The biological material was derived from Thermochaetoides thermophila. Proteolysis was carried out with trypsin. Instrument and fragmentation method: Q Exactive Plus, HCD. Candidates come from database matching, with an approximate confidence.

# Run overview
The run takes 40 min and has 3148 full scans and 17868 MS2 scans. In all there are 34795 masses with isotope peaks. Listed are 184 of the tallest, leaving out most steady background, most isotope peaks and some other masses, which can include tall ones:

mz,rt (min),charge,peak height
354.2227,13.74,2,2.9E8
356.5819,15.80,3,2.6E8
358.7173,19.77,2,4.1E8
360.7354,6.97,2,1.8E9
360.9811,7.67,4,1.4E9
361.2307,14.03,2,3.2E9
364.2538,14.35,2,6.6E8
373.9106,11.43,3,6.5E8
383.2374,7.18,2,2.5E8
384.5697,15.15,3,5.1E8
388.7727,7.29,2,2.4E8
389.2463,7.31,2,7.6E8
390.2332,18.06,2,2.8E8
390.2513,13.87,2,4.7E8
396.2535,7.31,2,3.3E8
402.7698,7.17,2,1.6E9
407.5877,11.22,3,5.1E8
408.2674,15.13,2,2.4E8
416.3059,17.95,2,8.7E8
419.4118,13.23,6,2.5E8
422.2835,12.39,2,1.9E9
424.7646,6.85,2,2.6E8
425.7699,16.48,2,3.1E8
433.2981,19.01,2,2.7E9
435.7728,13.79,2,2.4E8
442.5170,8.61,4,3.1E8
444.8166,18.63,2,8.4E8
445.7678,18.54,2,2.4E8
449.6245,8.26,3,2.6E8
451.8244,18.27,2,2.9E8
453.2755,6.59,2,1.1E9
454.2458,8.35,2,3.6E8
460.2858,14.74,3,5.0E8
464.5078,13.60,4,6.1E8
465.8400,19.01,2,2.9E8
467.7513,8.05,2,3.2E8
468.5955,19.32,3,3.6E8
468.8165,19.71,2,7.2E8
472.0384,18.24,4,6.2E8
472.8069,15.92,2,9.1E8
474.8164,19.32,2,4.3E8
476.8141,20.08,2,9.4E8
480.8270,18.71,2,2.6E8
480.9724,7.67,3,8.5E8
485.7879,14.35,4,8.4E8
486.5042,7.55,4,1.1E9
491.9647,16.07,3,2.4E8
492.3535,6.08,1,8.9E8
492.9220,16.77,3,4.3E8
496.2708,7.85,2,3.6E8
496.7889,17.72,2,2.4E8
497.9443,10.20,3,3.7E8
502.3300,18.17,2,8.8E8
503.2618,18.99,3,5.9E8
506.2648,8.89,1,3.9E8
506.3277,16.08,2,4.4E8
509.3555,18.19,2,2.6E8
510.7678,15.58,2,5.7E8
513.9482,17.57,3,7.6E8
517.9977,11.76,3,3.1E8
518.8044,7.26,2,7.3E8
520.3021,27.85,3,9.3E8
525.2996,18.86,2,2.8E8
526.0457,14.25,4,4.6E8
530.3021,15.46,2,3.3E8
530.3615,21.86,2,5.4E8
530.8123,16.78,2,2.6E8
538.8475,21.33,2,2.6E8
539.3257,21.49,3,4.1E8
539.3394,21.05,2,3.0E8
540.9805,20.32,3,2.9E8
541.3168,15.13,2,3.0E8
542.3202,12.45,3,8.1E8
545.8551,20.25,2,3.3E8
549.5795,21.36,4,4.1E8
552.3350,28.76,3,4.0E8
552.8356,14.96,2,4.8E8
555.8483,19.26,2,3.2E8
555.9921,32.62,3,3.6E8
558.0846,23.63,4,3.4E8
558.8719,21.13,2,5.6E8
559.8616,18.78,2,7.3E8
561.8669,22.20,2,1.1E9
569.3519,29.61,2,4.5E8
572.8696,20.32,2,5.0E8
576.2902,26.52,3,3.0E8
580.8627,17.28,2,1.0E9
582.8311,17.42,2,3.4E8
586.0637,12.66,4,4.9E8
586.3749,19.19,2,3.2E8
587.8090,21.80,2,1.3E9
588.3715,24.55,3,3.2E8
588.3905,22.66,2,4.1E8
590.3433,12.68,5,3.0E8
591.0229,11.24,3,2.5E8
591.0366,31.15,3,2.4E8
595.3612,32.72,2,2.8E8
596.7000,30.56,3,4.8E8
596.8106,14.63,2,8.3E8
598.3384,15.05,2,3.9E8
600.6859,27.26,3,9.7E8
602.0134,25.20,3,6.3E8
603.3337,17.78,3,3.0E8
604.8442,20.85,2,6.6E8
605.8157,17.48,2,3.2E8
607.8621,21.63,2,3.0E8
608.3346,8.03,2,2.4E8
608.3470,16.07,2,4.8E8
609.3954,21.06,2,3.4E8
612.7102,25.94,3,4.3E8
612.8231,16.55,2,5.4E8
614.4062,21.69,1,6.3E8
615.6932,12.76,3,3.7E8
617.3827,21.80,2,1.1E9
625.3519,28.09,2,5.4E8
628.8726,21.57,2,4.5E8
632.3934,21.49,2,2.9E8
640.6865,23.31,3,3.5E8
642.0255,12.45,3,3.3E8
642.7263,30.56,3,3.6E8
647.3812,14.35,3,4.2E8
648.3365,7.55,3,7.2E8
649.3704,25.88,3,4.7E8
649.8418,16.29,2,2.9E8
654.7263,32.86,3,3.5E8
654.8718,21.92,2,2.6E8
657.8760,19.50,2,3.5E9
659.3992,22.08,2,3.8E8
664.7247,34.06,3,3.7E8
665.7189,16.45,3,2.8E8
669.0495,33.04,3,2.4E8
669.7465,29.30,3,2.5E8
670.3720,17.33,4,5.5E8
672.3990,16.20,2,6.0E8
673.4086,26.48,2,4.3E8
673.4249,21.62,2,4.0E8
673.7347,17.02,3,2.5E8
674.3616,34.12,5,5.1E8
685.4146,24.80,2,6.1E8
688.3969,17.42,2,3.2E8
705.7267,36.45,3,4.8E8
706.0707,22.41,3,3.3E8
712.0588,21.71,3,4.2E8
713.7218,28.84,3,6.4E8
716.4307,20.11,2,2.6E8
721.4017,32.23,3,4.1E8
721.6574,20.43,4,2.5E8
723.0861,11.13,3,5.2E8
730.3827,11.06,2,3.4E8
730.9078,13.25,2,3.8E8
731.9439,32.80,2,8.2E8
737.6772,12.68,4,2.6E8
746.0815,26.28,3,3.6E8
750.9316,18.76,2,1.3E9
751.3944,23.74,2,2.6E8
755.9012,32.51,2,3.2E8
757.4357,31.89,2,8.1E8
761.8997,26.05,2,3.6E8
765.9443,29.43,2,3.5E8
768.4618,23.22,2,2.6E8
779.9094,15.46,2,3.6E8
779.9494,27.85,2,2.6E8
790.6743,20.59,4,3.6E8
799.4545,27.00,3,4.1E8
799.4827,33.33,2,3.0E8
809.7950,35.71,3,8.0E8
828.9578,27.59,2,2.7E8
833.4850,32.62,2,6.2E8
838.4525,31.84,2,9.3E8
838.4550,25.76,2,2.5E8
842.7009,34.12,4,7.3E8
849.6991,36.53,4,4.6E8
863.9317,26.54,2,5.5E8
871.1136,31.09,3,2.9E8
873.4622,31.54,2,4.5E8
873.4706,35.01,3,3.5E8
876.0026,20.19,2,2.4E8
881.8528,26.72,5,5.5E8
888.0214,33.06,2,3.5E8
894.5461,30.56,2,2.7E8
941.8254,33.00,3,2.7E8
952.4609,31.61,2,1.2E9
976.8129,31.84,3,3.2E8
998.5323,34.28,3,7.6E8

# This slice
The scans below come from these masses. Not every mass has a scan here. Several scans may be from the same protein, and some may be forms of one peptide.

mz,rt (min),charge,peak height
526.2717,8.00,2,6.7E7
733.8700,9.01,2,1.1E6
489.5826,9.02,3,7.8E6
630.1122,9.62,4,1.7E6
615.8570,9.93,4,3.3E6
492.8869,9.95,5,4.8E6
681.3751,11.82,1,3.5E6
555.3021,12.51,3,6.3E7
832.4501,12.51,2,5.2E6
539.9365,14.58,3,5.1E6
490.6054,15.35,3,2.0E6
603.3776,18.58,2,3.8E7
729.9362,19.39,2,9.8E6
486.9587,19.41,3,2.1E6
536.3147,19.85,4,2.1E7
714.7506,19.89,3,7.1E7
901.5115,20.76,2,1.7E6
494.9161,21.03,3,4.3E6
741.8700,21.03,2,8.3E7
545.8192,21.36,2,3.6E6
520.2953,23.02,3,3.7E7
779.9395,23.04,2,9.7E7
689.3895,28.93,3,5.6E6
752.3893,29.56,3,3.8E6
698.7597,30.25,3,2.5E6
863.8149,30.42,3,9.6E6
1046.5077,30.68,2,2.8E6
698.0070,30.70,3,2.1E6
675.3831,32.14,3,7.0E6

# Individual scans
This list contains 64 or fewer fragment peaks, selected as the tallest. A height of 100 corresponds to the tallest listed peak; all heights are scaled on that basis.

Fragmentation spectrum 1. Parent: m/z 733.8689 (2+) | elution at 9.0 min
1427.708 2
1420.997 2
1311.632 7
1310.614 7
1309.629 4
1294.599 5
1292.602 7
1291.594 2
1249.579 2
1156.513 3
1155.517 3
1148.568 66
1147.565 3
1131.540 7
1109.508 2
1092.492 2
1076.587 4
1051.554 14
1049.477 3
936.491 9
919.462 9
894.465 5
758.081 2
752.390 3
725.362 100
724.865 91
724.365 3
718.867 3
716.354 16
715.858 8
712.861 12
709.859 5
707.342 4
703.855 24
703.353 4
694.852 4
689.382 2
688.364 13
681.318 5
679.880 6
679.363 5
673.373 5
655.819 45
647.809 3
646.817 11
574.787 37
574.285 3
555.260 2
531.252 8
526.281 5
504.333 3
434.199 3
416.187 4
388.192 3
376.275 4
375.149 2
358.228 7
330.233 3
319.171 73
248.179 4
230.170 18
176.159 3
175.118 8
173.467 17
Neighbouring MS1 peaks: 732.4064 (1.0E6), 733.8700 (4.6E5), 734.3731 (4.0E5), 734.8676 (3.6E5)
Annotation:
  175.118 y1
  319.171 y3
  434.199 y4
  531.252 y5
  1109.508 y9
  555.260 y9^2+
  358.228 b1
  681.318 b3
  936.491 b5
  1148.568 b7
  574.787 b7^2+
  646.817 b9^2+
  416.187 y4-H2O
  1092.492 y9-NH3
  919.462 b5-NH3
  1131.540 b7-NH3
  330.233 a1
  724.865 precursor-H2O^2+
  725.362 precursor-NH3^2+
  230.170 whole tag
Putative IDs: {"[+229.1629]-QYC[+57.0215]VRPN[+0.9840]SGR": "very strong, 99%"}
Source protein: Putative VAMP-associated protein (CTHT_0063680, G0SEG6, Chaetomium thermophilum)

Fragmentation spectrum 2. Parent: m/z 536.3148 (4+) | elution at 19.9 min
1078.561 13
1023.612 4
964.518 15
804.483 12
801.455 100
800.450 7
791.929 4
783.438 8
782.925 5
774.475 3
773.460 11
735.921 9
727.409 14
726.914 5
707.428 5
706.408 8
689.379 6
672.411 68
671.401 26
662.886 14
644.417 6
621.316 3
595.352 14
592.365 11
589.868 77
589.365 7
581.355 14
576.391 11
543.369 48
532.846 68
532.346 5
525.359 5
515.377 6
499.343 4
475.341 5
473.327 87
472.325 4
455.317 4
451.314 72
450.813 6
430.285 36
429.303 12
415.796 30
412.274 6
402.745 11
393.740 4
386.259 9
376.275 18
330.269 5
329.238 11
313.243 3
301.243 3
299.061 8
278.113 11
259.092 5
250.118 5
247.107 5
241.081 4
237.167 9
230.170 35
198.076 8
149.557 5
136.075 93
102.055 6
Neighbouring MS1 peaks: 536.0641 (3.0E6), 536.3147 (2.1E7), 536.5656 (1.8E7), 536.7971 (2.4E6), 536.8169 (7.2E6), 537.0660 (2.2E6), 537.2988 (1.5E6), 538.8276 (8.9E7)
Annotation:
  376.275 y1
  473.327 y2
  237.167 y2^2+
  415.796 y3^2+
  451.314 y4^2+
  532.846 y5^2+
  589.868 y6^2+
  671.401 y7^2+
  735.921 y8^2+
  329.238 b1
  430.285 b2
  543.369 b3
  672.411 b4
  801.455 b5
  964.518 b6
  1078.561 b7
  455.317 y2-H2O
  581.355 y6-NH3^2+
  662.886 y7-NH3^2+
  726.914 y8-H2O^2+
  727.409 y8-NH3^2+
  791.929 y9-NH3^2+
  412.274 b2-H2O
  525.359 b3-H2O
  783.438 b5-H2O
  301.243 a1
  515.377 a3
  644.417 a4
  773.460 a5
  241.081 EE-H2O internal
  250.118 YN-CO internal
  259.092 EE internal
  278.113 YN internal
  429.303 AK[+229.1629] internal
  592.365 YAK[+229.1629] internal
  706.408 NYAK[+229.1629] internal
  102.055 imm E
  136.075 imm Y
  230.170 whole tag
Putative IDs: {"[+229.1629]-VTIEEYNYAK[+229.1629]PK[+229.1629]": "very strong, 99%"}
Source protein: N-acetylmuramoyl-L-alanine amidase (CTHT_0004320, G0RZV3, Chaetomium thermophilum)

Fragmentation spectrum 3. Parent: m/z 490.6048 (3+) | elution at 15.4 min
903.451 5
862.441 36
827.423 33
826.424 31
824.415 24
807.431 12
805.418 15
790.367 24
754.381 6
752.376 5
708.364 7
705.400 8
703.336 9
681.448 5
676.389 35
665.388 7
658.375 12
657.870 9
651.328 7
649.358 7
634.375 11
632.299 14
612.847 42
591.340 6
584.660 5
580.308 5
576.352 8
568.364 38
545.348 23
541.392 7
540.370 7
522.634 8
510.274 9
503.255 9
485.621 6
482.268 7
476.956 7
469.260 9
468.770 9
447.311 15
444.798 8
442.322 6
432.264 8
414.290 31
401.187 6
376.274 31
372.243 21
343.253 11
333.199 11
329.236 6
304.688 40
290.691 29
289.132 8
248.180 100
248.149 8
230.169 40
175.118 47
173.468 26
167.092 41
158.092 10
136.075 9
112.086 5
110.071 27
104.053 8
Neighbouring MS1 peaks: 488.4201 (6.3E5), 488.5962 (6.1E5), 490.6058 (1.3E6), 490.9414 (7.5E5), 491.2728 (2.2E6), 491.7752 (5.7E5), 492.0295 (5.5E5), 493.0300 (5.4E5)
Annotation:
  175.118 y1
  580.308 y4
  708.364 y5
  805.418 y6
  862.441 y7
  343.253 b1
  414.290 b2
  304.688 b3^2+
  665.388 b4
  333.199 b4^2+
  510.274 b7^2+
  158.092 y1-NH3
  110.071 imm H
  112.086 imm R-NH3
  136.075 imm Y
  230.169 whole tag
Putative IDs: {"[+229.1629]-LAH[+57.0215]GPQEYLR": "strong, 90%"}
Source protein: O-methyltransferase C-terminal domain-containing protein (CTHT_0014040, G0S1L6, Chaetomium thermophilum)

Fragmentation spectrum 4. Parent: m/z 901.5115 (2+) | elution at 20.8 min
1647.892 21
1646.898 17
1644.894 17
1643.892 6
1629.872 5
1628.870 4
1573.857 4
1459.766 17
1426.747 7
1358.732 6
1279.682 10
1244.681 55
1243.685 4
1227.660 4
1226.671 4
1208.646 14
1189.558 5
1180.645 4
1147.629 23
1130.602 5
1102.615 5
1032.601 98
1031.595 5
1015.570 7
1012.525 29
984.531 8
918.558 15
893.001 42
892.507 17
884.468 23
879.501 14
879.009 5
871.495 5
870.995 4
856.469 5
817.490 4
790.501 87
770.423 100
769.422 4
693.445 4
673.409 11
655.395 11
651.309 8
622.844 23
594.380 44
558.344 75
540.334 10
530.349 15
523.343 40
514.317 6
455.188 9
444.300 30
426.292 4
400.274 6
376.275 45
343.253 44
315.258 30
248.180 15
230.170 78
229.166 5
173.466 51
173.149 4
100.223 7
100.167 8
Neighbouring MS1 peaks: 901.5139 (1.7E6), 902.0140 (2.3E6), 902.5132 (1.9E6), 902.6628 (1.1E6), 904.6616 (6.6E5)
Annotation:
  376.275 y1
  523.343 y2
  594.380 y3
  693.445 y4
  790.501 y5
  918.558 y6
  1032.601 y7
  1147.629 y8
  1244.681 y9
  622.844 y9^2+
  1358.732 y10
  1459.766 y11
  343.253 b1
  444.300 b2
  558.344 b3
  655.395 b4
  770.423 b5
  884.468 b6
  1012.525 b7
  1208.646 b9
  1279.682 b10
  1426.747 b11
  1015.570 y7-NH3
  1130.602 y8-NH3
  1227.660 y9-NH3
  426.292 b2-H2O
  540.334 b3-H2O
  315.258 a1
  530.349 a3
  856.469 a6
  984.531 a7
  1180.645 a9
  892.507 precursor-H2O^2+
  893.001 precursor-NH3^2+
  455.188 PN[+0.9840]NQ internal
  651.309 PN[+0.9840]NQPV internal
  230.170 whole tag
Putative IDs: {"[+229.1629]-ITNPN[+0.9840]NQPVAFK[+229.1629]": "very strong, 99%"}
Source protein: Putative VAMP-associated protein (CTHT_0063680, G0SEG6, Chaetomium thermophilum)

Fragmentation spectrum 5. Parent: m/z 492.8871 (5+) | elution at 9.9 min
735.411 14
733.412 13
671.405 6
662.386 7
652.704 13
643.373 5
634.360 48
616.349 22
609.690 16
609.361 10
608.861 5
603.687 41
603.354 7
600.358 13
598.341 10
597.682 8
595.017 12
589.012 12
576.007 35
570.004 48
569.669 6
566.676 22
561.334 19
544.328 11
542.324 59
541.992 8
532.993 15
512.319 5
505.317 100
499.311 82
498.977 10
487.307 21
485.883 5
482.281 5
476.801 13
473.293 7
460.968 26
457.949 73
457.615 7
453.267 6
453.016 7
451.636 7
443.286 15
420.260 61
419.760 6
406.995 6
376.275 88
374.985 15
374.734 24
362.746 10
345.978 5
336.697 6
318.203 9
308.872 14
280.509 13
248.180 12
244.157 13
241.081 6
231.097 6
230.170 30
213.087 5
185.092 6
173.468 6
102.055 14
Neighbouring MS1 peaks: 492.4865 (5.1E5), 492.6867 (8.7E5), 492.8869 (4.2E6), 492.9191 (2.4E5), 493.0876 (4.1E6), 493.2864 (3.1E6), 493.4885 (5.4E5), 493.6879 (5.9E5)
Annotation:
  376.275 y1
  505.317 y2
  634.360 y3
  735.411 y4
  362.746 b2^2+
  420.260 b3^2+
  280.509 b3^3+
  476.801 b4^2+
  318.203 b4^3+
  512.319 b5^2+
  460.968 b6^3+
  499.311 b7^3+
  542.324 b8^3+
  576.007 b9^3+
  609.690 b10^3+
  652.704 b11^3+
  487.307 y2-H2O
  244.157 y2-H2O^2+
  616.349 y3-H2O
  213.087 ET-H2O internal
  231.097 ET internal
  473.293 K[+229.1629]D internal
  544.328 AK[+229.1629]D internal
  102.055 imm E
  230.170 whole tag
Putative IDs: {"[+229.1629]-K[+229.1629]HDLAK[+229.1629]DETTEEK[+229.1629]": "very strong, 99%"}
Source protein: Proteasome subunit alpha type (CTHT_0064110, G0SEK9, Chaetomium thermophilum)

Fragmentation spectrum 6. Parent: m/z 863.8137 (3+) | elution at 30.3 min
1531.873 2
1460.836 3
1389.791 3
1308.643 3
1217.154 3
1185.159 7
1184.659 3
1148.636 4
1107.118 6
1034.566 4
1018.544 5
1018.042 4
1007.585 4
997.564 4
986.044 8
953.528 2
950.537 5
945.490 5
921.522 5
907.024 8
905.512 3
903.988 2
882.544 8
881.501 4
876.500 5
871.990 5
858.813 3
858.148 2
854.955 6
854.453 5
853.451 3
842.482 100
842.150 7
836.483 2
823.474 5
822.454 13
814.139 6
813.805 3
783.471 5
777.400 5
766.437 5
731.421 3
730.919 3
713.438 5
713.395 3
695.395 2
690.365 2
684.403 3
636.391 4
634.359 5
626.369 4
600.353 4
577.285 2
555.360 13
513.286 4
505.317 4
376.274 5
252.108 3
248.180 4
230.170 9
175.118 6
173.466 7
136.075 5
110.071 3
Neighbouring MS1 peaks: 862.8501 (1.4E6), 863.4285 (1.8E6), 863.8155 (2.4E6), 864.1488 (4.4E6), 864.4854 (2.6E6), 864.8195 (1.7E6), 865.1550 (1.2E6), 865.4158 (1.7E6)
Annotation: no ion series assigned
Putative IDs: unassigned

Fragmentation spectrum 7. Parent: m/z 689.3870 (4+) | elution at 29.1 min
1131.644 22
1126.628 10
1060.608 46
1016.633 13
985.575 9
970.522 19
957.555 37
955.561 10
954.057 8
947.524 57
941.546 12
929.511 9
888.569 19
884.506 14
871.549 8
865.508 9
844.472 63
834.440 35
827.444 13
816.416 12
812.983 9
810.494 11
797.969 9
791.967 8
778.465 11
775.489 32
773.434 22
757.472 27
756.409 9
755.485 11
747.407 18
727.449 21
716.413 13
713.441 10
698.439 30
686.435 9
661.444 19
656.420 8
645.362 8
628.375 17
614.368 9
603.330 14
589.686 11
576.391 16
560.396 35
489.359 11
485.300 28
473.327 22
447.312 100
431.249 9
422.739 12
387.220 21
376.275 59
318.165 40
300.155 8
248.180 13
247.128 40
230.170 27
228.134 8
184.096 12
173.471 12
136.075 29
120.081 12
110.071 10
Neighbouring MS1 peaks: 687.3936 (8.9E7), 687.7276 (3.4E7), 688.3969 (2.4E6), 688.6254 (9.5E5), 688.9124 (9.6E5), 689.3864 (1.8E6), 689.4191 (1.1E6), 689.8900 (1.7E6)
Annotation: no ion series assigned
Putative IDs: unidentified
A peptide near this m/z would explain some peaks: [+229.1629]-SSPLVGNIC[+57.0215]VYASIK[+229.1629], charge 3, m/z 689.39; its peaks: y1 376.275, y2 489.359, y3 576.391, b4 614.368, b5 713.441, y5 810.494, b7 884.506

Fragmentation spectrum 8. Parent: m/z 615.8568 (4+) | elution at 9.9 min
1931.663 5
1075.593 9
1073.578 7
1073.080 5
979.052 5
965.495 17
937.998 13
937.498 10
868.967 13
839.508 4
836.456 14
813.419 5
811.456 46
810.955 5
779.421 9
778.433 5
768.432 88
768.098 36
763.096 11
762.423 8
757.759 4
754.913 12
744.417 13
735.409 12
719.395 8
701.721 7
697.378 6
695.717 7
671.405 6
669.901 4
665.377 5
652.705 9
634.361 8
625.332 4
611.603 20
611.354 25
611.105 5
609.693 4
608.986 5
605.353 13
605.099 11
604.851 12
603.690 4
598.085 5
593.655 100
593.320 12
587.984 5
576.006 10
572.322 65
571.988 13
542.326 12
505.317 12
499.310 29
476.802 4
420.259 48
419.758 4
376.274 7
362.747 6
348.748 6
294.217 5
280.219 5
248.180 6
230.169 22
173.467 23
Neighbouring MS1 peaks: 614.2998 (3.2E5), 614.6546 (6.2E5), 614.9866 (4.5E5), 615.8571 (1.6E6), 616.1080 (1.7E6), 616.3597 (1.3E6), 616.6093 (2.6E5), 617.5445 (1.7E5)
Same neutral mass as scan 5, at another charge and at about the same time. Recurring here: scan 5's b8^3+, b9^3+, b10^3+, b11^3+, y1, y2, y3 and y4.
Annotation:
  376.274 y1
  505.317 y2
  634.361 y3
  735.409 y4
  836.456 y5
  965.495 y6
  719.395 y8^2+
  754.913 y9^2+
  811.456 y10^2+
  868.967 y11^2+
  937.498 y12^2+
  625.332 y12^3+
  294.217 b1^2+
  362.747 b2^2+
  839.508 b3
  420.259 b3^2+
  476.802 b4^2+
  499.310 b7^3+
  542.326 b8^3+
  576.006 b9^3+
  609.693 b10^3+
  652.705 b11^3+
  695.717 b12^3+
  611.354 precursor-H2O^4+
  611.603 precursor-NH3^4+
  230.169 whole tag
  937.998 y12^2+ iso1
Putative IDs: {"[+229.1629]-K[+229.1629]HDLAK[+229.1629]DETTEEK[+229.1629]": "very strong, 99%"}
Source protein: Proteasome subunit alpha type (CTHT_0064110, G0SEK9, Chaetomium thermophilum)

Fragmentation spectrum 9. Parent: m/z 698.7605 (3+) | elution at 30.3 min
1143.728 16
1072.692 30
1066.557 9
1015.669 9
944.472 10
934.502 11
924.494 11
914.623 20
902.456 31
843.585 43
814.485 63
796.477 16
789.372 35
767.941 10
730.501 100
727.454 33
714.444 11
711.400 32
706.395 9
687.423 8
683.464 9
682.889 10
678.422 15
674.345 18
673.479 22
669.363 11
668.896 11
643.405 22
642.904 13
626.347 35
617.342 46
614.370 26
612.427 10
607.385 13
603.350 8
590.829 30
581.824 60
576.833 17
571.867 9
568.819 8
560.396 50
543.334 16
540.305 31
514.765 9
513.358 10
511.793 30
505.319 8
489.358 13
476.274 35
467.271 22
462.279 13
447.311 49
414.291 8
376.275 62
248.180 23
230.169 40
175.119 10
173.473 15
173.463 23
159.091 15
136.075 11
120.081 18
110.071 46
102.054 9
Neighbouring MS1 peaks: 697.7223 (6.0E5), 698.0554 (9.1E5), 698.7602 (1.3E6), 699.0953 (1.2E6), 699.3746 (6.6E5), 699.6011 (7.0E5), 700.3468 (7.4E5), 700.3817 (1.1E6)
Annotation:
  376.275 y1
  447.311 y2
  560.396 y3
  673.479 y4
  730.501 y5
  843.585 y6
  914.623 y7
  1015.669 y8
  1072.692 y9
  1143.728 y10
  414.291 b2
  543.334 b3
  614.370 b4
  727.454 b5
  814.485 b6
  476.274 b7^2+
  511.793 b8^2+
  540.305 b9^2+
  590.829 b10^2+
  626.347 b11^2+
  682.889 b12^2+
  711.400 b13^2+
  767.941 b14^2+
  796.477 b6-H2O
  467.271 b7-H2O^2+
  581.824 b10-H2O^2+
  617.342 b11-H2O^2+
  102.054 imm E
  110.071 imm H
  230.169 whole tag
Putative IDs: {"[+229.1629]-ALEAISHAGTAIGILAK[+229.1629]": "very strong, 99%"}
Source protein: Proteasome subunit alpha type (CTHT_0064110, G0SEK9, Chaetomium thermophilum)

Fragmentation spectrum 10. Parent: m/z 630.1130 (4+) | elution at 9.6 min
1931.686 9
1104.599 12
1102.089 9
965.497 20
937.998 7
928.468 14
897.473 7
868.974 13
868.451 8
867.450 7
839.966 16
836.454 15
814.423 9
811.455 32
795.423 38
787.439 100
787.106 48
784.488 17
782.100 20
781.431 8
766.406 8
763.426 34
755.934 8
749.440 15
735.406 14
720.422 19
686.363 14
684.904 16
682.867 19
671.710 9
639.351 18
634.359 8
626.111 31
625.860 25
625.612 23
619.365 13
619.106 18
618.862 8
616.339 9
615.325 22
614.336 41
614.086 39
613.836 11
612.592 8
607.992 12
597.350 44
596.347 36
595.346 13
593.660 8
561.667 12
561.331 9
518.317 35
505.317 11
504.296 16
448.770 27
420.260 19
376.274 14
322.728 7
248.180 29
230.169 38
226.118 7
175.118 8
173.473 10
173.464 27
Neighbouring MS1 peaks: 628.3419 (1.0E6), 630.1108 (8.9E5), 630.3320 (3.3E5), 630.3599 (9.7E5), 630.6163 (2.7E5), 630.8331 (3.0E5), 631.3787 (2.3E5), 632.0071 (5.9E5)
Annotation:
  376.274 y1
  505.317 y2
  634.359 y3
  735.406 y4
  836.454 y5
  965.497 y6
  811.455 y10^2+
  868.974 y11^2+
  448.770 b3^2+
  518.317 b7^3+
  561.331 b8^3+
  671.710 b11^3+
  625.612 precursor-H2O^4+
  625.860 precursor-NH3^4+
  230.169 whole tag
  561.667 b8^3+ iso1
  626.111 precursor-NH3^4+ iso1
Putative IDs: {"[+229.1629]-K[+229.1629]H[+57.0215]DLAK[+229.1629]DETTEEK[+229.1629]": "weak, 45%", "[+229.1629]-K[+229.1629]HD[+57.0215]LAK[+229.1629]DETTEEK[+229.1629]": "very weak, 15%", "[+229.1629]-K[+229.1629]HDLAK[+229.1629]D[+57.0215]ETTEEK[+229.1629]": "very weak, 10%"}
These differ only in where the modification sits.
Source protein: Proteasome subunit alpha type (CTHT_0064110, G0SEK9, Chaetomium thermophilum), if the peptide is right

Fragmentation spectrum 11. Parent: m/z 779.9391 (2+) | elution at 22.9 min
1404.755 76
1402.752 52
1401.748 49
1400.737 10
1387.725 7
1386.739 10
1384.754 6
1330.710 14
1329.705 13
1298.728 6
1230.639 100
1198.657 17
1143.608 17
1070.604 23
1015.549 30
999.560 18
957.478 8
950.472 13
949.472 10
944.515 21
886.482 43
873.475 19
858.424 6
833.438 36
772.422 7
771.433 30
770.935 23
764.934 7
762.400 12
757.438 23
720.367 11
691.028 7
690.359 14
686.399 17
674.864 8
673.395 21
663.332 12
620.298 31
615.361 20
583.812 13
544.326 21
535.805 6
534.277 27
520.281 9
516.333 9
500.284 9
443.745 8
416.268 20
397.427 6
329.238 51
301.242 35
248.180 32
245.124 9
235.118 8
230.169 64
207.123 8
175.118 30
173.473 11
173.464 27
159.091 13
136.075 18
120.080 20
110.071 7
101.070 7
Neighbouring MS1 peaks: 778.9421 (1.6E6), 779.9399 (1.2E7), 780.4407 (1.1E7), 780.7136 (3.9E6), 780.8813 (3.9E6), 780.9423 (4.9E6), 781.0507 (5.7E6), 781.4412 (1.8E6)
Annotation:
  175.118 y1
  673.395 y6
  873.475 y8
  944.515 y9
  1015.549 y10
  1143.608 y11
  1230.639 y12
  329.238 b1
  416.268 b2
  544.326 b3
  615.361 b4
  686.399 b5
  757.438 b6
  886.482 b7
  999.560 b8
  1070.604 b9
  1198.657 b10
  1384.754 b12
  245.124 y2-NH3
  301.242 a1
  516.333 a3
  770.935 precursor-H2O^2+
  101.070 imm Q
  230.169 whole tag
  771.433 precursor-H2O^2+ iso1
Putative IDs: {"[+229.1629]-VSQAAAELAQVSR": "very strong, 99%"}
Source protein: Putative VAMP-associated protein (CTHT_0063680, G0SEG6, Chaetomium thermophilum)

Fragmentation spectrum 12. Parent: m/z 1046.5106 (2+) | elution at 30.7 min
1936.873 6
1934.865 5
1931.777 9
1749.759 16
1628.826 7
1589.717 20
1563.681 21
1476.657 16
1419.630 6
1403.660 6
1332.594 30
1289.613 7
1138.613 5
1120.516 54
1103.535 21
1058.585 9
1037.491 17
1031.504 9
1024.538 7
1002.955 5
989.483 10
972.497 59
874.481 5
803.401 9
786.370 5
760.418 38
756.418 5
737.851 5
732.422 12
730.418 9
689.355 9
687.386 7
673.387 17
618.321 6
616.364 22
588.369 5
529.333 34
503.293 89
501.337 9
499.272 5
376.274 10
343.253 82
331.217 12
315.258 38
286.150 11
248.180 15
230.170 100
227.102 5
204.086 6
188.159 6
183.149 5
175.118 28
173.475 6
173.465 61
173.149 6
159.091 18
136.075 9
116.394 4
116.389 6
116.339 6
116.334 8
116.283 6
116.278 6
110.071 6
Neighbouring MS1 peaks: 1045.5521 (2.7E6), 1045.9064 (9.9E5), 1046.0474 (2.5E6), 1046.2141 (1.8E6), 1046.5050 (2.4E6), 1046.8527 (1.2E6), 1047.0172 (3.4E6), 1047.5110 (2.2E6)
Annotation:
  175.118 y1
  503.293 y4
  618.321 y5
  689.355 y6
  803.401 y7
  989.483 y8
  1120.516 y9
  1332.594 y11
  1419.630 y12
  1476.657 y13
  1563.681 y14
  1749.759 y15
  343.253 b1
  529.333 b2
  616.364 b3
  673.387 b4
  760.418 b5
  972.497 b7
  1103.535 b8
  1289.613 b9
  1403.660 b10
  1589.717 b12
  286.150 y2-NH3
  786.370 y7-NH3
  315.258 a1
  501.337 a2
  588.369 a3
  732.422 a5
  159.091 imm W
  230.170 whole tag
Putative IDs: {"[+229.1629]-LWSGSPDMWNADSLQR": "very strong, 99%"}
Source protein: Vacuolar protein sorting-associated protein 45 (CTHT_0023980, G0S539, Chaetomium thermophilum)

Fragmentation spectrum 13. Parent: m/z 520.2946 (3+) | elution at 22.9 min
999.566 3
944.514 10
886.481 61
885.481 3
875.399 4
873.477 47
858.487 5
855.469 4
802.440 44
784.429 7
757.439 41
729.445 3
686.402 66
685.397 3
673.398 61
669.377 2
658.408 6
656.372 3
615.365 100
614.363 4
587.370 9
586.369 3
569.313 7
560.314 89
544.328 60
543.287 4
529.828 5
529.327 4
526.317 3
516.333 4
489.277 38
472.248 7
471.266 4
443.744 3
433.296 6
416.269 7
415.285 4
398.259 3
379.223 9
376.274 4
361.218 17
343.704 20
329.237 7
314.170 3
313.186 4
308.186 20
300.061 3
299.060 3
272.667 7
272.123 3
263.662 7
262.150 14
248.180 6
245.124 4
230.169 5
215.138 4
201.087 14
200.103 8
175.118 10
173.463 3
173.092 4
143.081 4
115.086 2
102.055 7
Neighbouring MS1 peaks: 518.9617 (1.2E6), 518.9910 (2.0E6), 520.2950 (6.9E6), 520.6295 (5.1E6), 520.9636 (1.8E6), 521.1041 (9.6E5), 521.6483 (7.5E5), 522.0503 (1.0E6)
Same neutral mass as scan 11, in a different charge state and at about the same time. Shared peaks include that scan's b5, b6, b7, b8, y1, y6, y8 and y9.
Annotation:
  175.118 y1
  262.150 y2
  361.218 y3
  489.277 y4
  560.314 y5
  673.398 y6
  802.440 y7
  873.477 y8
  944.514 y9
  329.237 b1
  416.269 b2
  544.328 b3
  615.365 b4
  686.402 b5
  757.439 b6
  886.481 b7
  999.566 b8
  245.124 y2-NH3
  471.266 y4-H2O
  472.248 y4-NH3
  543.287 y5-NH3
  656.372 y6-NH3
  784.429 y7-H2O
  855.469 y8-H2O
  398.259 b2-H2O
  526.317 b3-H2O
  669.377 b5-NH3
  516.333 a3
  587.370 a4
  658.408 a5
  729.445 a6
  858.487 a7
  115.086 AA-CO internal
  143.081 AA internal
  173.092 AE-CO internal
  200.103 QA internal
  201.087 AE internal
  272.123 AAE internal
  313.186 LAQ internal
  314.170 AEL internal
  102.055 imm E
  230.169 whole tag
Putative IDs: {"[+229.1629]-VSQAAAELAQVSR": "very strong, 99%"}
Source protein: Putative VAMP-associated protein (CTHT_0063680, G0SEG6, Chaetomium thermophilum)

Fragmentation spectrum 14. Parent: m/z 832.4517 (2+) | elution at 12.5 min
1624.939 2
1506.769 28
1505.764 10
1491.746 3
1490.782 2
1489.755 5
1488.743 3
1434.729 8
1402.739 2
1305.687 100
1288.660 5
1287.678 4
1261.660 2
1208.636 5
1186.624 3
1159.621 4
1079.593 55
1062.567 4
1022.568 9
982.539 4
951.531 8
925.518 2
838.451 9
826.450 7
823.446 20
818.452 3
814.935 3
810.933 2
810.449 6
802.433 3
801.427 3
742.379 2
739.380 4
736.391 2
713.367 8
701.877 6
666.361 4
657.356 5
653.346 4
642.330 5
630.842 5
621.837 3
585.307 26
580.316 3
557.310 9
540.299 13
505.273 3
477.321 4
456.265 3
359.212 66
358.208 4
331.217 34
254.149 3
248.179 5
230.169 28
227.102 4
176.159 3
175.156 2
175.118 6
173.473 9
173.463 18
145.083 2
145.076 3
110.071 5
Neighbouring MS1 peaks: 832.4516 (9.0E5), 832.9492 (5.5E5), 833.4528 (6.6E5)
Annotation:
  175.118 y1
  505.273 y5
  642.330 y6
  713.367 y7
  826.450 y8
  925.518 y9
  982.539 y10
  1079.593 y11
  540.299 y11^2+
  1208.636 y12
  1305.687 y13
  653.346 y13^2+
  359.212 b1
  456.265 b2
  585.307 b3
  739.380 b5
  838.451 b6
  951.531 b7
  1022.568 b8
  1159.621 b9
  580.316 b9^2+
  630.842 b10^2+
  666.361 b11^2+
  1402.739 b12
  701.877 b12^2+
  1062.567 y11-NH3
  1287.678 y13-H2O
  1288.660 y13-NH3
  621.837 b10-H2O^2+
  657.356 b11-H2O^2+
  736.391 b13-H2O^2+
  331.217 a1
  557.310 a3
  810.449 a6
  823.446 precursor-H2O^2+
  227.102 PE internal
  254.149 PGV internal
  110.071 imm H
  230.169 whole tag
Putative IDs: {"[+229.1629]-EPEPGVIAHTAASR": "very strong, 99%"}
Source protein: O-methyltransferase C-terminal domain-containing protein (CTHT_0014040, G0S1L6, Chaetomium thermophilum)

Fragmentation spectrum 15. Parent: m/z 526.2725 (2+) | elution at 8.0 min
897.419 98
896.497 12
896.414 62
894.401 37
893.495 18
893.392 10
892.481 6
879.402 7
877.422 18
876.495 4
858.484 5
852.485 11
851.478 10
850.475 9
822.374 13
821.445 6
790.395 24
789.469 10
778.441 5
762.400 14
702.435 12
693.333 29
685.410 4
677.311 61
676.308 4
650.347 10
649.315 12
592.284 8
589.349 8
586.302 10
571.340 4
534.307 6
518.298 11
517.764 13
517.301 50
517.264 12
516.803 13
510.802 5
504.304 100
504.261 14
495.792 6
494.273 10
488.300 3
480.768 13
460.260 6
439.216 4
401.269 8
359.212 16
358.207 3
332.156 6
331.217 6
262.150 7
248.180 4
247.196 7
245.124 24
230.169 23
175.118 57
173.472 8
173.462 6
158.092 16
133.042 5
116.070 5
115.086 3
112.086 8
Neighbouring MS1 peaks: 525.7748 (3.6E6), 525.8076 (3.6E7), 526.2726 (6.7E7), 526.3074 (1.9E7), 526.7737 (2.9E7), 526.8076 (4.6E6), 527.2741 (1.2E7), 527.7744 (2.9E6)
Annotation:
  175.118 y1
  262.150 y2
  592.284 y5
  693.333 y6
  359.212 b1
  460.260 b2
  677.311 b4
  790.395 b5
  877.422 b6
  158.092 y1-NH3
  245.124 y2-NH3
  358.207 y3-NH3
  676.308 y6-NH3
  331.217 a1
  649.315 a4
  762.400 a5
  517.264 precursor-H2O^2+
  517.764 precursor-NH3^2+
  112.086 imm R-NH3
  133.042 imm C(cam)
  230.169 whole tag
Putative IDs: {"[+229.1629]-ETGC[+57.0215]ISR": "weak, 50%"}
Source protein: Mitochondrial import inner membrane translocase subunit (CTHT_0070900, G0SFI0, Chaetomium thermophilum), if the peptide is right

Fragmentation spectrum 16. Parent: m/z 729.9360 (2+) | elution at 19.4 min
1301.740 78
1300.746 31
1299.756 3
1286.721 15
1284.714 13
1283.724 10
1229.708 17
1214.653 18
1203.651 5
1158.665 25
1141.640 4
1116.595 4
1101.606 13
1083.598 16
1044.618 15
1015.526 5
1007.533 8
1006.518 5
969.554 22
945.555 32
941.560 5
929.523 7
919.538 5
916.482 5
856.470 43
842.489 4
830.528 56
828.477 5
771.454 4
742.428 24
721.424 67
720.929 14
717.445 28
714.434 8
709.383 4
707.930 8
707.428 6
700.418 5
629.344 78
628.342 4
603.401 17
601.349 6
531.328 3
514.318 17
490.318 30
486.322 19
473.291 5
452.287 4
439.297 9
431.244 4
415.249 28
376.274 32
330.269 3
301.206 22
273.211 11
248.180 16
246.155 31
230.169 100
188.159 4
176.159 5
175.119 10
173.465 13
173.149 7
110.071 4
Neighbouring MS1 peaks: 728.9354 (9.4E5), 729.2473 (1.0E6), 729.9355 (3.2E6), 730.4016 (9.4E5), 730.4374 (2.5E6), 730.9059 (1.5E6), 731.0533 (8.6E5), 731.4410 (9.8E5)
Annotation:
  376.274 y1
  490.318 y2
  603.401 y3
  717.445 y4
  830.528 y5
  945.555 y6
  1044.618 y7
  1158.665 y8
  301.206 b1
  415.249 b2
  514.318 b3
  629.344 b4
  742.428 b5
  856.470 b6
  969.554 b7
  1083.598 b8
  700.418 y4-NH3
  1141.640 y8-NH3
  273.211 a1
  486.322 a3
  601.349 a4
  714.434 a5
  828.477 a6
  941.560 a7
  720.929 precursor-H2O^2+
  721.424 precursor-NH3^2+
  230.169 whole tag
Putative IDs: {"[+229.1629]-ANVDLNINK[+229.1629]": "very strong, 99%"}
Source protein: isopentenyl-diphosphate Delta-isomerase (CTHT_0033420, G0S5S2, Chaetomium thermophilum)

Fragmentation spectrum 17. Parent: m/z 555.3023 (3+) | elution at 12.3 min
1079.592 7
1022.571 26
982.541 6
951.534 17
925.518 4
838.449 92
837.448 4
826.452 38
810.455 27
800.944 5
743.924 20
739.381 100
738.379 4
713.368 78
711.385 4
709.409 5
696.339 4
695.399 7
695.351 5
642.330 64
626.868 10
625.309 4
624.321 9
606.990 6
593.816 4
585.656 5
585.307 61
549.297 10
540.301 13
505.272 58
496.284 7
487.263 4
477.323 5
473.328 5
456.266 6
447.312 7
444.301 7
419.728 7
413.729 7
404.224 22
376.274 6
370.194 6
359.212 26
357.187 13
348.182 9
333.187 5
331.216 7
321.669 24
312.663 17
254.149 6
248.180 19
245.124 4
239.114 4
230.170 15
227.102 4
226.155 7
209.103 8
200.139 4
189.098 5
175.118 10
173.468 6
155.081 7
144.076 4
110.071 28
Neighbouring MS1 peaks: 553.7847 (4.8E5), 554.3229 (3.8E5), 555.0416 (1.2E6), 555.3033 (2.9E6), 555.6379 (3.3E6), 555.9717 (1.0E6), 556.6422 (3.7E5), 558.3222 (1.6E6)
The same neutral mass as scan 14, at another charge and at about the same time. Shared peaks include scan 14's y5, y6, y7, y8, y9, y10, y11 and y11^2+.
Annotation:
  175.118 y1
  333.187 y3
  404.224 y4
  505.272 y5
  642.330 y6
  321.669 y6^2+
  713.368 y7
  357.187 y7^2+
  826.452 y8
  413.729 y8^2+
  925.518 y9
  982.541 y10
  1079.592 y11
  540.301 y11^2+
  359.212 b1
  456.266 b2
  585.307 b3
  739.381 b5
  838.449 b6
  951.534 b7
  1022.571 b8
  245.124 y2-NH3
  487.263 y5-H2O
  624.321 y6-H2O
  625.309 y6-NH3
  312.663 y6-H2O^2+
  695.351 y7-H2O
  696.339 y7-NH3
  348.182 y7-H2O^2+
  331.216 a1
  711.385 a5
  810.455 a6
  549.297 precursor-H2O^3+
  155.081 PG internal
  209.103 AH internal
  227.102 PE internal
  239.114 HT internal
  254.149 PGV internal
  110.071 imm H
  230.170 whole tag
Putative IDs: {"[+229.1629]-EPEPGVIAHTAASR": "very strong, 99%"}
Source protein: O-methyltransferase C-terminal domain-containing protein (CTHT_0014040, G0S1L6, Chaetomium thermophilum)

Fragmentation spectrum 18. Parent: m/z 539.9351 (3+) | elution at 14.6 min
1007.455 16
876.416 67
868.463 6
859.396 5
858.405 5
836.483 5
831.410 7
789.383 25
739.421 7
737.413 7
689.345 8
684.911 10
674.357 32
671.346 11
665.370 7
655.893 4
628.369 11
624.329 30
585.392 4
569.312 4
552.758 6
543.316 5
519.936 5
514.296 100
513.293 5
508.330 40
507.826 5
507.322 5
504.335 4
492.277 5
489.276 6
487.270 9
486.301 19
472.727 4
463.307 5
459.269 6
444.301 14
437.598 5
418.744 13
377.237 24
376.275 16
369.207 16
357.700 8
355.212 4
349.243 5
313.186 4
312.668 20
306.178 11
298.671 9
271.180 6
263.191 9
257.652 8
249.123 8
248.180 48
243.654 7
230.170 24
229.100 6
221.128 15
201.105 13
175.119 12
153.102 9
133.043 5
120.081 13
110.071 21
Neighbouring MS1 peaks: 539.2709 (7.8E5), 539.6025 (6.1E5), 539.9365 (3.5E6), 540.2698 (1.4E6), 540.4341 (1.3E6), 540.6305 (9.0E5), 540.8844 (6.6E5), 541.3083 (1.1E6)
Annotation:
  175.119 y1
  489.276 y4
  674.357 y6
  789.383 y7
  876.416 y8
  1007.455 y9
  552.758 y10^2+
  377.237 b1
  514.296 b2
  257.652 b2^2+
  306.178 b3^2+
  472.727 b6^2+
  858.405 y8-H2O
  859.396 y8-NH3
  349.243 a1
  486.301 a2
  201.105 PM-CO internal
  229.100 PM internal
  110.071 imm H
  120.081 imm F
  230.170 whole tag
Putative IDs: {"[+229.1629]-FHPMSN[+0.9840]GQNLSR": "very strong, 99%"}
Source protein: Phosphatidylinositol transfer protein SFH5 (CTHT_0000520, G0RXV4, Chaetomium thermophilum)

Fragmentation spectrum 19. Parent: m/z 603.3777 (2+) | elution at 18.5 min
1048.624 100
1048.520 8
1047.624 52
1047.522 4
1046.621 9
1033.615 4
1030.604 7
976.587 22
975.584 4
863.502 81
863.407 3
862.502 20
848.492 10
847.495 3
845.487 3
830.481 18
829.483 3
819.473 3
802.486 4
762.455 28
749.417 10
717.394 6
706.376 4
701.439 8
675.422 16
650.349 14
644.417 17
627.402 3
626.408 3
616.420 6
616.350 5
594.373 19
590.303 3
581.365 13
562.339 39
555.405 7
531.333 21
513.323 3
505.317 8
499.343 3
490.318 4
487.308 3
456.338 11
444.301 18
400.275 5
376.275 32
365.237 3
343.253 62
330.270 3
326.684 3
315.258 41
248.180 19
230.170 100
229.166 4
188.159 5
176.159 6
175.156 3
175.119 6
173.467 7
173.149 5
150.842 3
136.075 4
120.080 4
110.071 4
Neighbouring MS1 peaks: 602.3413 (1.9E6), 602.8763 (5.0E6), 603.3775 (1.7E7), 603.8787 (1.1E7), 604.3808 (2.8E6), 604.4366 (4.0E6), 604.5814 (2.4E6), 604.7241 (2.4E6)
Annotation:
  376.275 y1
  505.317 y2
  562.339 y3
  675.422 y4
  762.455 y5
  863.502 y6
  343.253 b1
  444.301 b2
  531.333 b3
  644.417 b4
  701.439 b5
  830.481 b6
  487.308 y2-H2O
  845.487 y6-H2O
  513.323 b3-H2O
  626.408 b4-H2O
  315.258 a1
  616.420 a4
  802.486 a6
  594.373 precursor-H2O^2+
  230.170 whole tag
Putative IDs: {"[+229.1629]-ITSLGEK[+229.1629]": "weak, 50%", "[+229.1629]-LTSLGEK[+229.1629]": "weak, 50%"}
Leucine and isoleucine cannot be told apart here.
Source protein: Phosphatidylinositol transfer protein SFH5 (CTHT_0000520, G0RXV4, Chaetomium thermophilum)

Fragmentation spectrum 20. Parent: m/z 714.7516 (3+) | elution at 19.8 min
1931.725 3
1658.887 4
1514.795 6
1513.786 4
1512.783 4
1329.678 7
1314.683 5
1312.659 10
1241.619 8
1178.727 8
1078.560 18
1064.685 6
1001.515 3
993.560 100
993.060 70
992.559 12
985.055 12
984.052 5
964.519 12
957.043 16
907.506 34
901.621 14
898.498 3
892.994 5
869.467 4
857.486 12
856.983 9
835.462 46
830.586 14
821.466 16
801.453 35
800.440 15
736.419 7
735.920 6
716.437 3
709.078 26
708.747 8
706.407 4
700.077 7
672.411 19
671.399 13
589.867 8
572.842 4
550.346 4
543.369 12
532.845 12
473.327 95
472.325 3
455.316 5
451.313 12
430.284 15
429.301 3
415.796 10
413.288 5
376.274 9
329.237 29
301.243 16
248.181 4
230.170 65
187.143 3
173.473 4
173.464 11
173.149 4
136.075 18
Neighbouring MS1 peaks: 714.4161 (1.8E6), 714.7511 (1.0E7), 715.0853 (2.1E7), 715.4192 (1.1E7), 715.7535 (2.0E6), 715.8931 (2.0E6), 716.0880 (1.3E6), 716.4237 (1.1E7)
The same neutral mass as scan 2, in a different charge state and at about the same time. Recurring here: scan 2's y1, y2, y3^2+, y4^2+, y5^2+, y6^2+, y7^2+ and y8^2+.
Annotation:
  376.274 y1
  473.327 y2
  830.586 y3
  415.796 y3^2+
  901.621 y4
  451.313 y4^2+
  1064.685 y5
  532.845 y5^2+
  1178.727 y6
  589.867 y6^2+
  671.399 y7^2+
  735.920 y8^2+
  800.440 y9^2+
  856.983 y10^2+
  907.506 y11^2+
  329.237 b1
  430.284 b2
  543.369 b3
  672.411 b4
  801.453 b5
  964.519 b6
  1078.560 b7
  1241.619 b8
  1312.659 b9
  835.462 b10^2+
  455.316 y2-H2O
  898.498 y11-H2O^2+
  301.243 a1
  708.747 precursor-H2O^3+
  709.078 precursor-NH3^3+
  429.301 AK[+229.1629] internal
  706.407 NYAK[+229.1629] internal
  136.075 imm Y
  230.170 whole tag
  736.419 y8^2+ iso1
  857.486 y10^2+ iso1
Putative IDs: {"[+229.1629]-VTIEEYNYAK[+229.1629]PK[+229.1629]": "very strong, 99%"}
Source protein: N-acetylmuramoyl-L-alanine amidase (CTHT_0004320, G0RZV3, Chaetomium thermophilum)

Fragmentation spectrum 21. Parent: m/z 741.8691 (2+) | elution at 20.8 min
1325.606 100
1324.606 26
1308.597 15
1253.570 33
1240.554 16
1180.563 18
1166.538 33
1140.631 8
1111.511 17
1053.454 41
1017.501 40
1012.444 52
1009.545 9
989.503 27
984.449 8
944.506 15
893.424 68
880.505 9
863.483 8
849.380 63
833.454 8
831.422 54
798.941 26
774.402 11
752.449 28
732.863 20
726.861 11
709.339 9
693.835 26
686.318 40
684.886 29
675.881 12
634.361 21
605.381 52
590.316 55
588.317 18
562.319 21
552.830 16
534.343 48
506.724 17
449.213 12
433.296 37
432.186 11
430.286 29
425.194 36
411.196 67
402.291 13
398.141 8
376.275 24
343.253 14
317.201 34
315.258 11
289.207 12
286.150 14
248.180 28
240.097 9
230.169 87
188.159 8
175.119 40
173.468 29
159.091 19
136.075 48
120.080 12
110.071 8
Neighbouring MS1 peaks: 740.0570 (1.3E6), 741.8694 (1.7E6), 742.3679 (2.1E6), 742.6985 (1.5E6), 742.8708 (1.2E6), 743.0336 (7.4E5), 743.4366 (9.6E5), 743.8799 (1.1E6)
Annotation:
  175.119 y1
  709.339 y5
  893.424 y7
  1053.454 y8
  1166.538 y9
  317.201 b1
  430.286 b2
  590.316 b3
  774.402 b5
  831.422 b6
  1017.501 b7
  1180.563 b8
  286.150 y2-NH3
  449.213 y3-NH3
  289.207 a1
  402.291 a2
  562.319 a3
  989.503 a7
  732.863 precursor-H2O^2+
  136.075 imm Y
  159.091 imm W
  230.169 whole tag
Putative IDs: {"[+229.1629]-SLC[+57.0215]PSGWYQR": "very strong, 99%"}
Source protein: Cytochrome c oxidase subunit (CTHT_0002630, G0RZE0, Chaetomium thermophilum)

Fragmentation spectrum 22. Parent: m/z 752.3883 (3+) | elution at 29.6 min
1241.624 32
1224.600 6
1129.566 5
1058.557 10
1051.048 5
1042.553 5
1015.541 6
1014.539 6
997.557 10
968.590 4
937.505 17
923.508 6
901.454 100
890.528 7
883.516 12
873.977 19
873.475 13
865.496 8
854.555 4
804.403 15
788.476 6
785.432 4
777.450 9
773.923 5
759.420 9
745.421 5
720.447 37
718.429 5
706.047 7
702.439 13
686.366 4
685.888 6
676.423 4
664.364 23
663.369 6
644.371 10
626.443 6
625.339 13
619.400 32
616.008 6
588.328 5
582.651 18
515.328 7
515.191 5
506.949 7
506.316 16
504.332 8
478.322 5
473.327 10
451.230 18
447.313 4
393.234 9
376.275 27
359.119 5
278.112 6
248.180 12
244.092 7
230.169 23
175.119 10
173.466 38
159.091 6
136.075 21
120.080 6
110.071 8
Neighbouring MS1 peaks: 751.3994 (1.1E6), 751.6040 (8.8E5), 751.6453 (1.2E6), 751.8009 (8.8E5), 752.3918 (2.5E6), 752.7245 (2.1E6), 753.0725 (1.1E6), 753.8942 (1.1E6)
Annotation:
  175.119 y1
  515.328 y4
  644.371 y5
  804.403 y6
  901.454 y7
  451.230 y7^2+
  1014.539 y8
  1129.566 y9
  393.234 b1
  506.316 b2
  619.400 b3
  720.447 b4
  883.516 b5
  997.557 b6
  1241.624 b8
  702.439 b4-H2O
  865.496 b5-H2O
  1224.600 b8-NH3
  478.322 a2
  244.092 NE internal
  278.112 YN internal
  359.119 NED internal
  515.191 PC[+57.0215]EQ internal
  136.075 imm Y
  230.169 whole tag
  1015.541 y8 iso1
Putative IDs: {"[+229.1629]-YLLTYNEDIPC[+57.0215]EQLVR": "very strong, 99%"}
Source protein: Proteasome subunit alpha type (CTHT_0064110, G0SEK9, Chaetomium thermophilum)

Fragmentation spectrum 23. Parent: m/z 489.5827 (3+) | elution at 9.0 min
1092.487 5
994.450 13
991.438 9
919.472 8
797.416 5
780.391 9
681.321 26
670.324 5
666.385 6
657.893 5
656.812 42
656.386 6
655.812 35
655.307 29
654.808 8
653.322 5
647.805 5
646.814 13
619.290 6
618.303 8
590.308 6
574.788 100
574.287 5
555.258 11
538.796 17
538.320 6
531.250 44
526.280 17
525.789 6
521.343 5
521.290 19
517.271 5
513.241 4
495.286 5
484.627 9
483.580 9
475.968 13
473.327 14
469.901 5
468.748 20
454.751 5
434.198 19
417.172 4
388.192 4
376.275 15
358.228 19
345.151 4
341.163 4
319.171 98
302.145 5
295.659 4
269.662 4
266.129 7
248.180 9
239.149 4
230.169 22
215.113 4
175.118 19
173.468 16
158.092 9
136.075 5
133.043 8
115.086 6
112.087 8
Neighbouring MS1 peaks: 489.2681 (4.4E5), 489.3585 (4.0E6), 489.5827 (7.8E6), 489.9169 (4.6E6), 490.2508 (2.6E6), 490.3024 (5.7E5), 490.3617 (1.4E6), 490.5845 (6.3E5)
The same neutral mass as scan 1, at another charge and at about the same time. Recurring here: scan 1's b3, b7^2+, b9^2+, y1, y3, y4, y5 and y9^2+.
Annotation:
  175.118 y1
  319.171 y3
  434.198 y4
  531.250 y5
  266.129 y5^2+
  555.258 y9^2+
  358.228 b1
  521.290 b2
  681.321 b3
  780.391 b4
  468.748 b5^2+
  517.271 b6^2+
  574.788 b7^2+
  618.303 b8^2+
  646.814 b9^2+
  158.092 y1-NH3
  215.113 y2-NH3
  302.145 y3-NH3
  417.172 y4-NH3
  513.241 y5-H2O
  670.324 y6-NH3
  1092.487 y9-NH3
  653.322 a3
  483.580 precursor-H2O^3+
  112.087 imm R-NH3
  133.043 imm C(cam)
  136.075 imm Y
  230.169 whole tag
Putative IDs: {"[+229.1629]-QYC[+57.0215]VRPN[+0.9840]SGR": "very strong, 99%"}
Source protein: Putative VAMP-associated protein (CTHT_0063680, G0SEG6, Chaetomium thermophilum)

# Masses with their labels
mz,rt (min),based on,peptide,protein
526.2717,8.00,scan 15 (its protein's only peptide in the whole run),[+229.1629]-ETGC[+57.0215]ISR (uncertain),"Mitochondrial import inner membrane translocase subunit (G0SFI0), if the peptide is right (rests on one peptide)"
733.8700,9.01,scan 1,[+229.1629]-QYC[+57.0215]VRPN[+0.9840]SGR,Putative VAMP-associated protein (G0SEG6)
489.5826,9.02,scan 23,[+229.1629]-QYC[+57.0215]VRPN[+0.9840]SGR,Putative VAMP-associated protein (G0SEG6)
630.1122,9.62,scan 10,[+229.1629]-K[+229.1629]H[+57.0215]DLAK[+229.1629]DETTEEK[+229.1629] (only a guess),"Proteasome subunit alpha type (G0SEK9), if the peptide is right"
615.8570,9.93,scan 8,[+229.1629]-K[+229.1629]HDLAK[+229.1629]DETTEEK[+229.1629],Proteasome subunit alpha type (G0SEK9)
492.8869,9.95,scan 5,[+229.1629]-K[+229.1629]HDLAK[+229.1629]DETTEEK[+229.1629],Proteasome subunit alpha type (G0SEK9)
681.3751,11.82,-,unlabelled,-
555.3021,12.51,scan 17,[+229.1629]-EPEPGVIAHTAASR,O-methyltransferase C-terminal domain-containing protein (G0S1L6)
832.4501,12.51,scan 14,[+229.1629]-EPEPGVIAHTAASR,O-methyltransferase C-terminal domain-containing protein (G0S1L6)
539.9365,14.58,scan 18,[+229.1629]-FHPMSN[+0.9840]GQNLSR,Phosphatidylinositol transfer protein SFH5 (G0RXV4)
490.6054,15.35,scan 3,[+229.1629]-LAH[+57.0215]GPQEYLR,O-methyltransferase C-terminal domain-containing protein (G0S1L6)
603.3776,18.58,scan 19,[+229.1629]-ITSLGEK[+229.1629] (I or L uncertain),Phosphatidylinositol transfer protein SFH5 (G0RXV4)
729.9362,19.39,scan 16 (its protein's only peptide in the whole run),[+229.1629]-ANVDLNINK[+229.1629],isopentenyl-diphosphate Delta-isomerase (G0S5S2) (rests on one peptide)
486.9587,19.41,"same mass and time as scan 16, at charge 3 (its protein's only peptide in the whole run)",[+229.1629]-ANVDLNINK[+229.1629],isopentenyl-diphosphate Delta-isomerase (G0S5S2) (rests on one peptide)
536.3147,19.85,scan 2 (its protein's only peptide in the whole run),[+229.1629]-VTIEEYNYAK[+229.1629]PK[+229.1629],N-acetylmuramoyl-L-alanine amidase (G0RZV3) (rests on one peptide)
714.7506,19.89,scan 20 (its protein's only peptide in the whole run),[+229.1629]-VTIEEYNYAK[+229.1629]PK[+229.1629],N-acetylmuramoyl-L-alanine amidase (G0RZV3) (rests on one peptide)
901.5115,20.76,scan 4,[+229.1629]-ITNPN[+0.9840]NQPVAFK[+229.1629],Putative VAMP-associated protein (G0SEG6)
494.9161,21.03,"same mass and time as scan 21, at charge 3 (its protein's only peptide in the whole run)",[+229.1629]-SLC[+57.0215]PSGWYQR,Cytochrome c oxidase subunit (G0RZE0) (rests on one peptide)
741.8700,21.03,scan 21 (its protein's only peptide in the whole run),[+229.1629]-SLC[+57.0215]PSGWYQR,Cytochrome c oxidase subunit (G0RZE0) (rests on one peptide)
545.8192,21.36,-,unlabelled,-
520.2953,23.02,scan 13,[+229.1629]-VSQAAAELAQVSR,Putative VAMP-associated protein (G0SEG6)
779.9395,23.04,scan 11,[+229.1629]-VSQAAAELAQVSR,Putative VAMP-associated protein (G0SEG6)
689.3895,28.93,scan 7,unlabelled,-
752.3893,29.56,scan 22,[+229.1629]-YLLTYNEDIPC[+57.0215]EQLVR,Proteasome subunit alpha type (G0SEK9)
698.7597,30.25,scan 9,[+229.1629]-ALEAISHAGTAIGILAK[+229.1629],Proteasome subunit alpha type (G0SEK9)
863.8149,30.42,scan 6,unlabelled,-
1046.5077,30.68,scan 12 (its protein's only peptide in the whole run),[+229.1629]-LWSGSPDMWNADSLQR,Vacuolar protein sorting-associated protein 45 (G0S539) (rests on one peptide)
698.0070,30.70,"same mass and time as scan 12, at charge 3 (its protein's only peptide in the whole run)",[+229.1629]-LWSGSPDMWNADSLQR,Vacuolar protein sorting-associated protein 45 (G0S539) (rests on one peptide)
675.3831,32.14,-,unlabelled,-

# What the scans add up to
- Scans 1, 4, 11, 13 and 23: 3 peptides of Putative VAMP-associated protein (CTHT_0063680, G0SEG6, Chaetomium thermophilum). These scans cover residues 26-37, 45-54 and 247-259 of its 285 residues.
- Scans 3, 14 and 17: 2 peptides of O-methyltransferase C-terminal domain-containing protein (CTHT_0014040, G0S1L6, Chaetomium thermophilum). These scans cover residues 147-156 and 217-230 of its 523 residues.
- Scans 5, 8, 9 and 22: 3 peptides of Proteasome subunit alpha type (CTHT_0064110, G0SEK9, Chaetomium thermophilum). These scans cover residues 24-40, 97-112 and 239-251 of its 251 residues. Scan 10 may belong here too.
- Scans 18 and 19: 2 peptides of Phosphatidylinositol transfer protein SFH5 (CTHT_0000520, G0RXV4, Chaetomium thermophilum). These scans cover residues 318-329 and 336-342 of its 364 residues.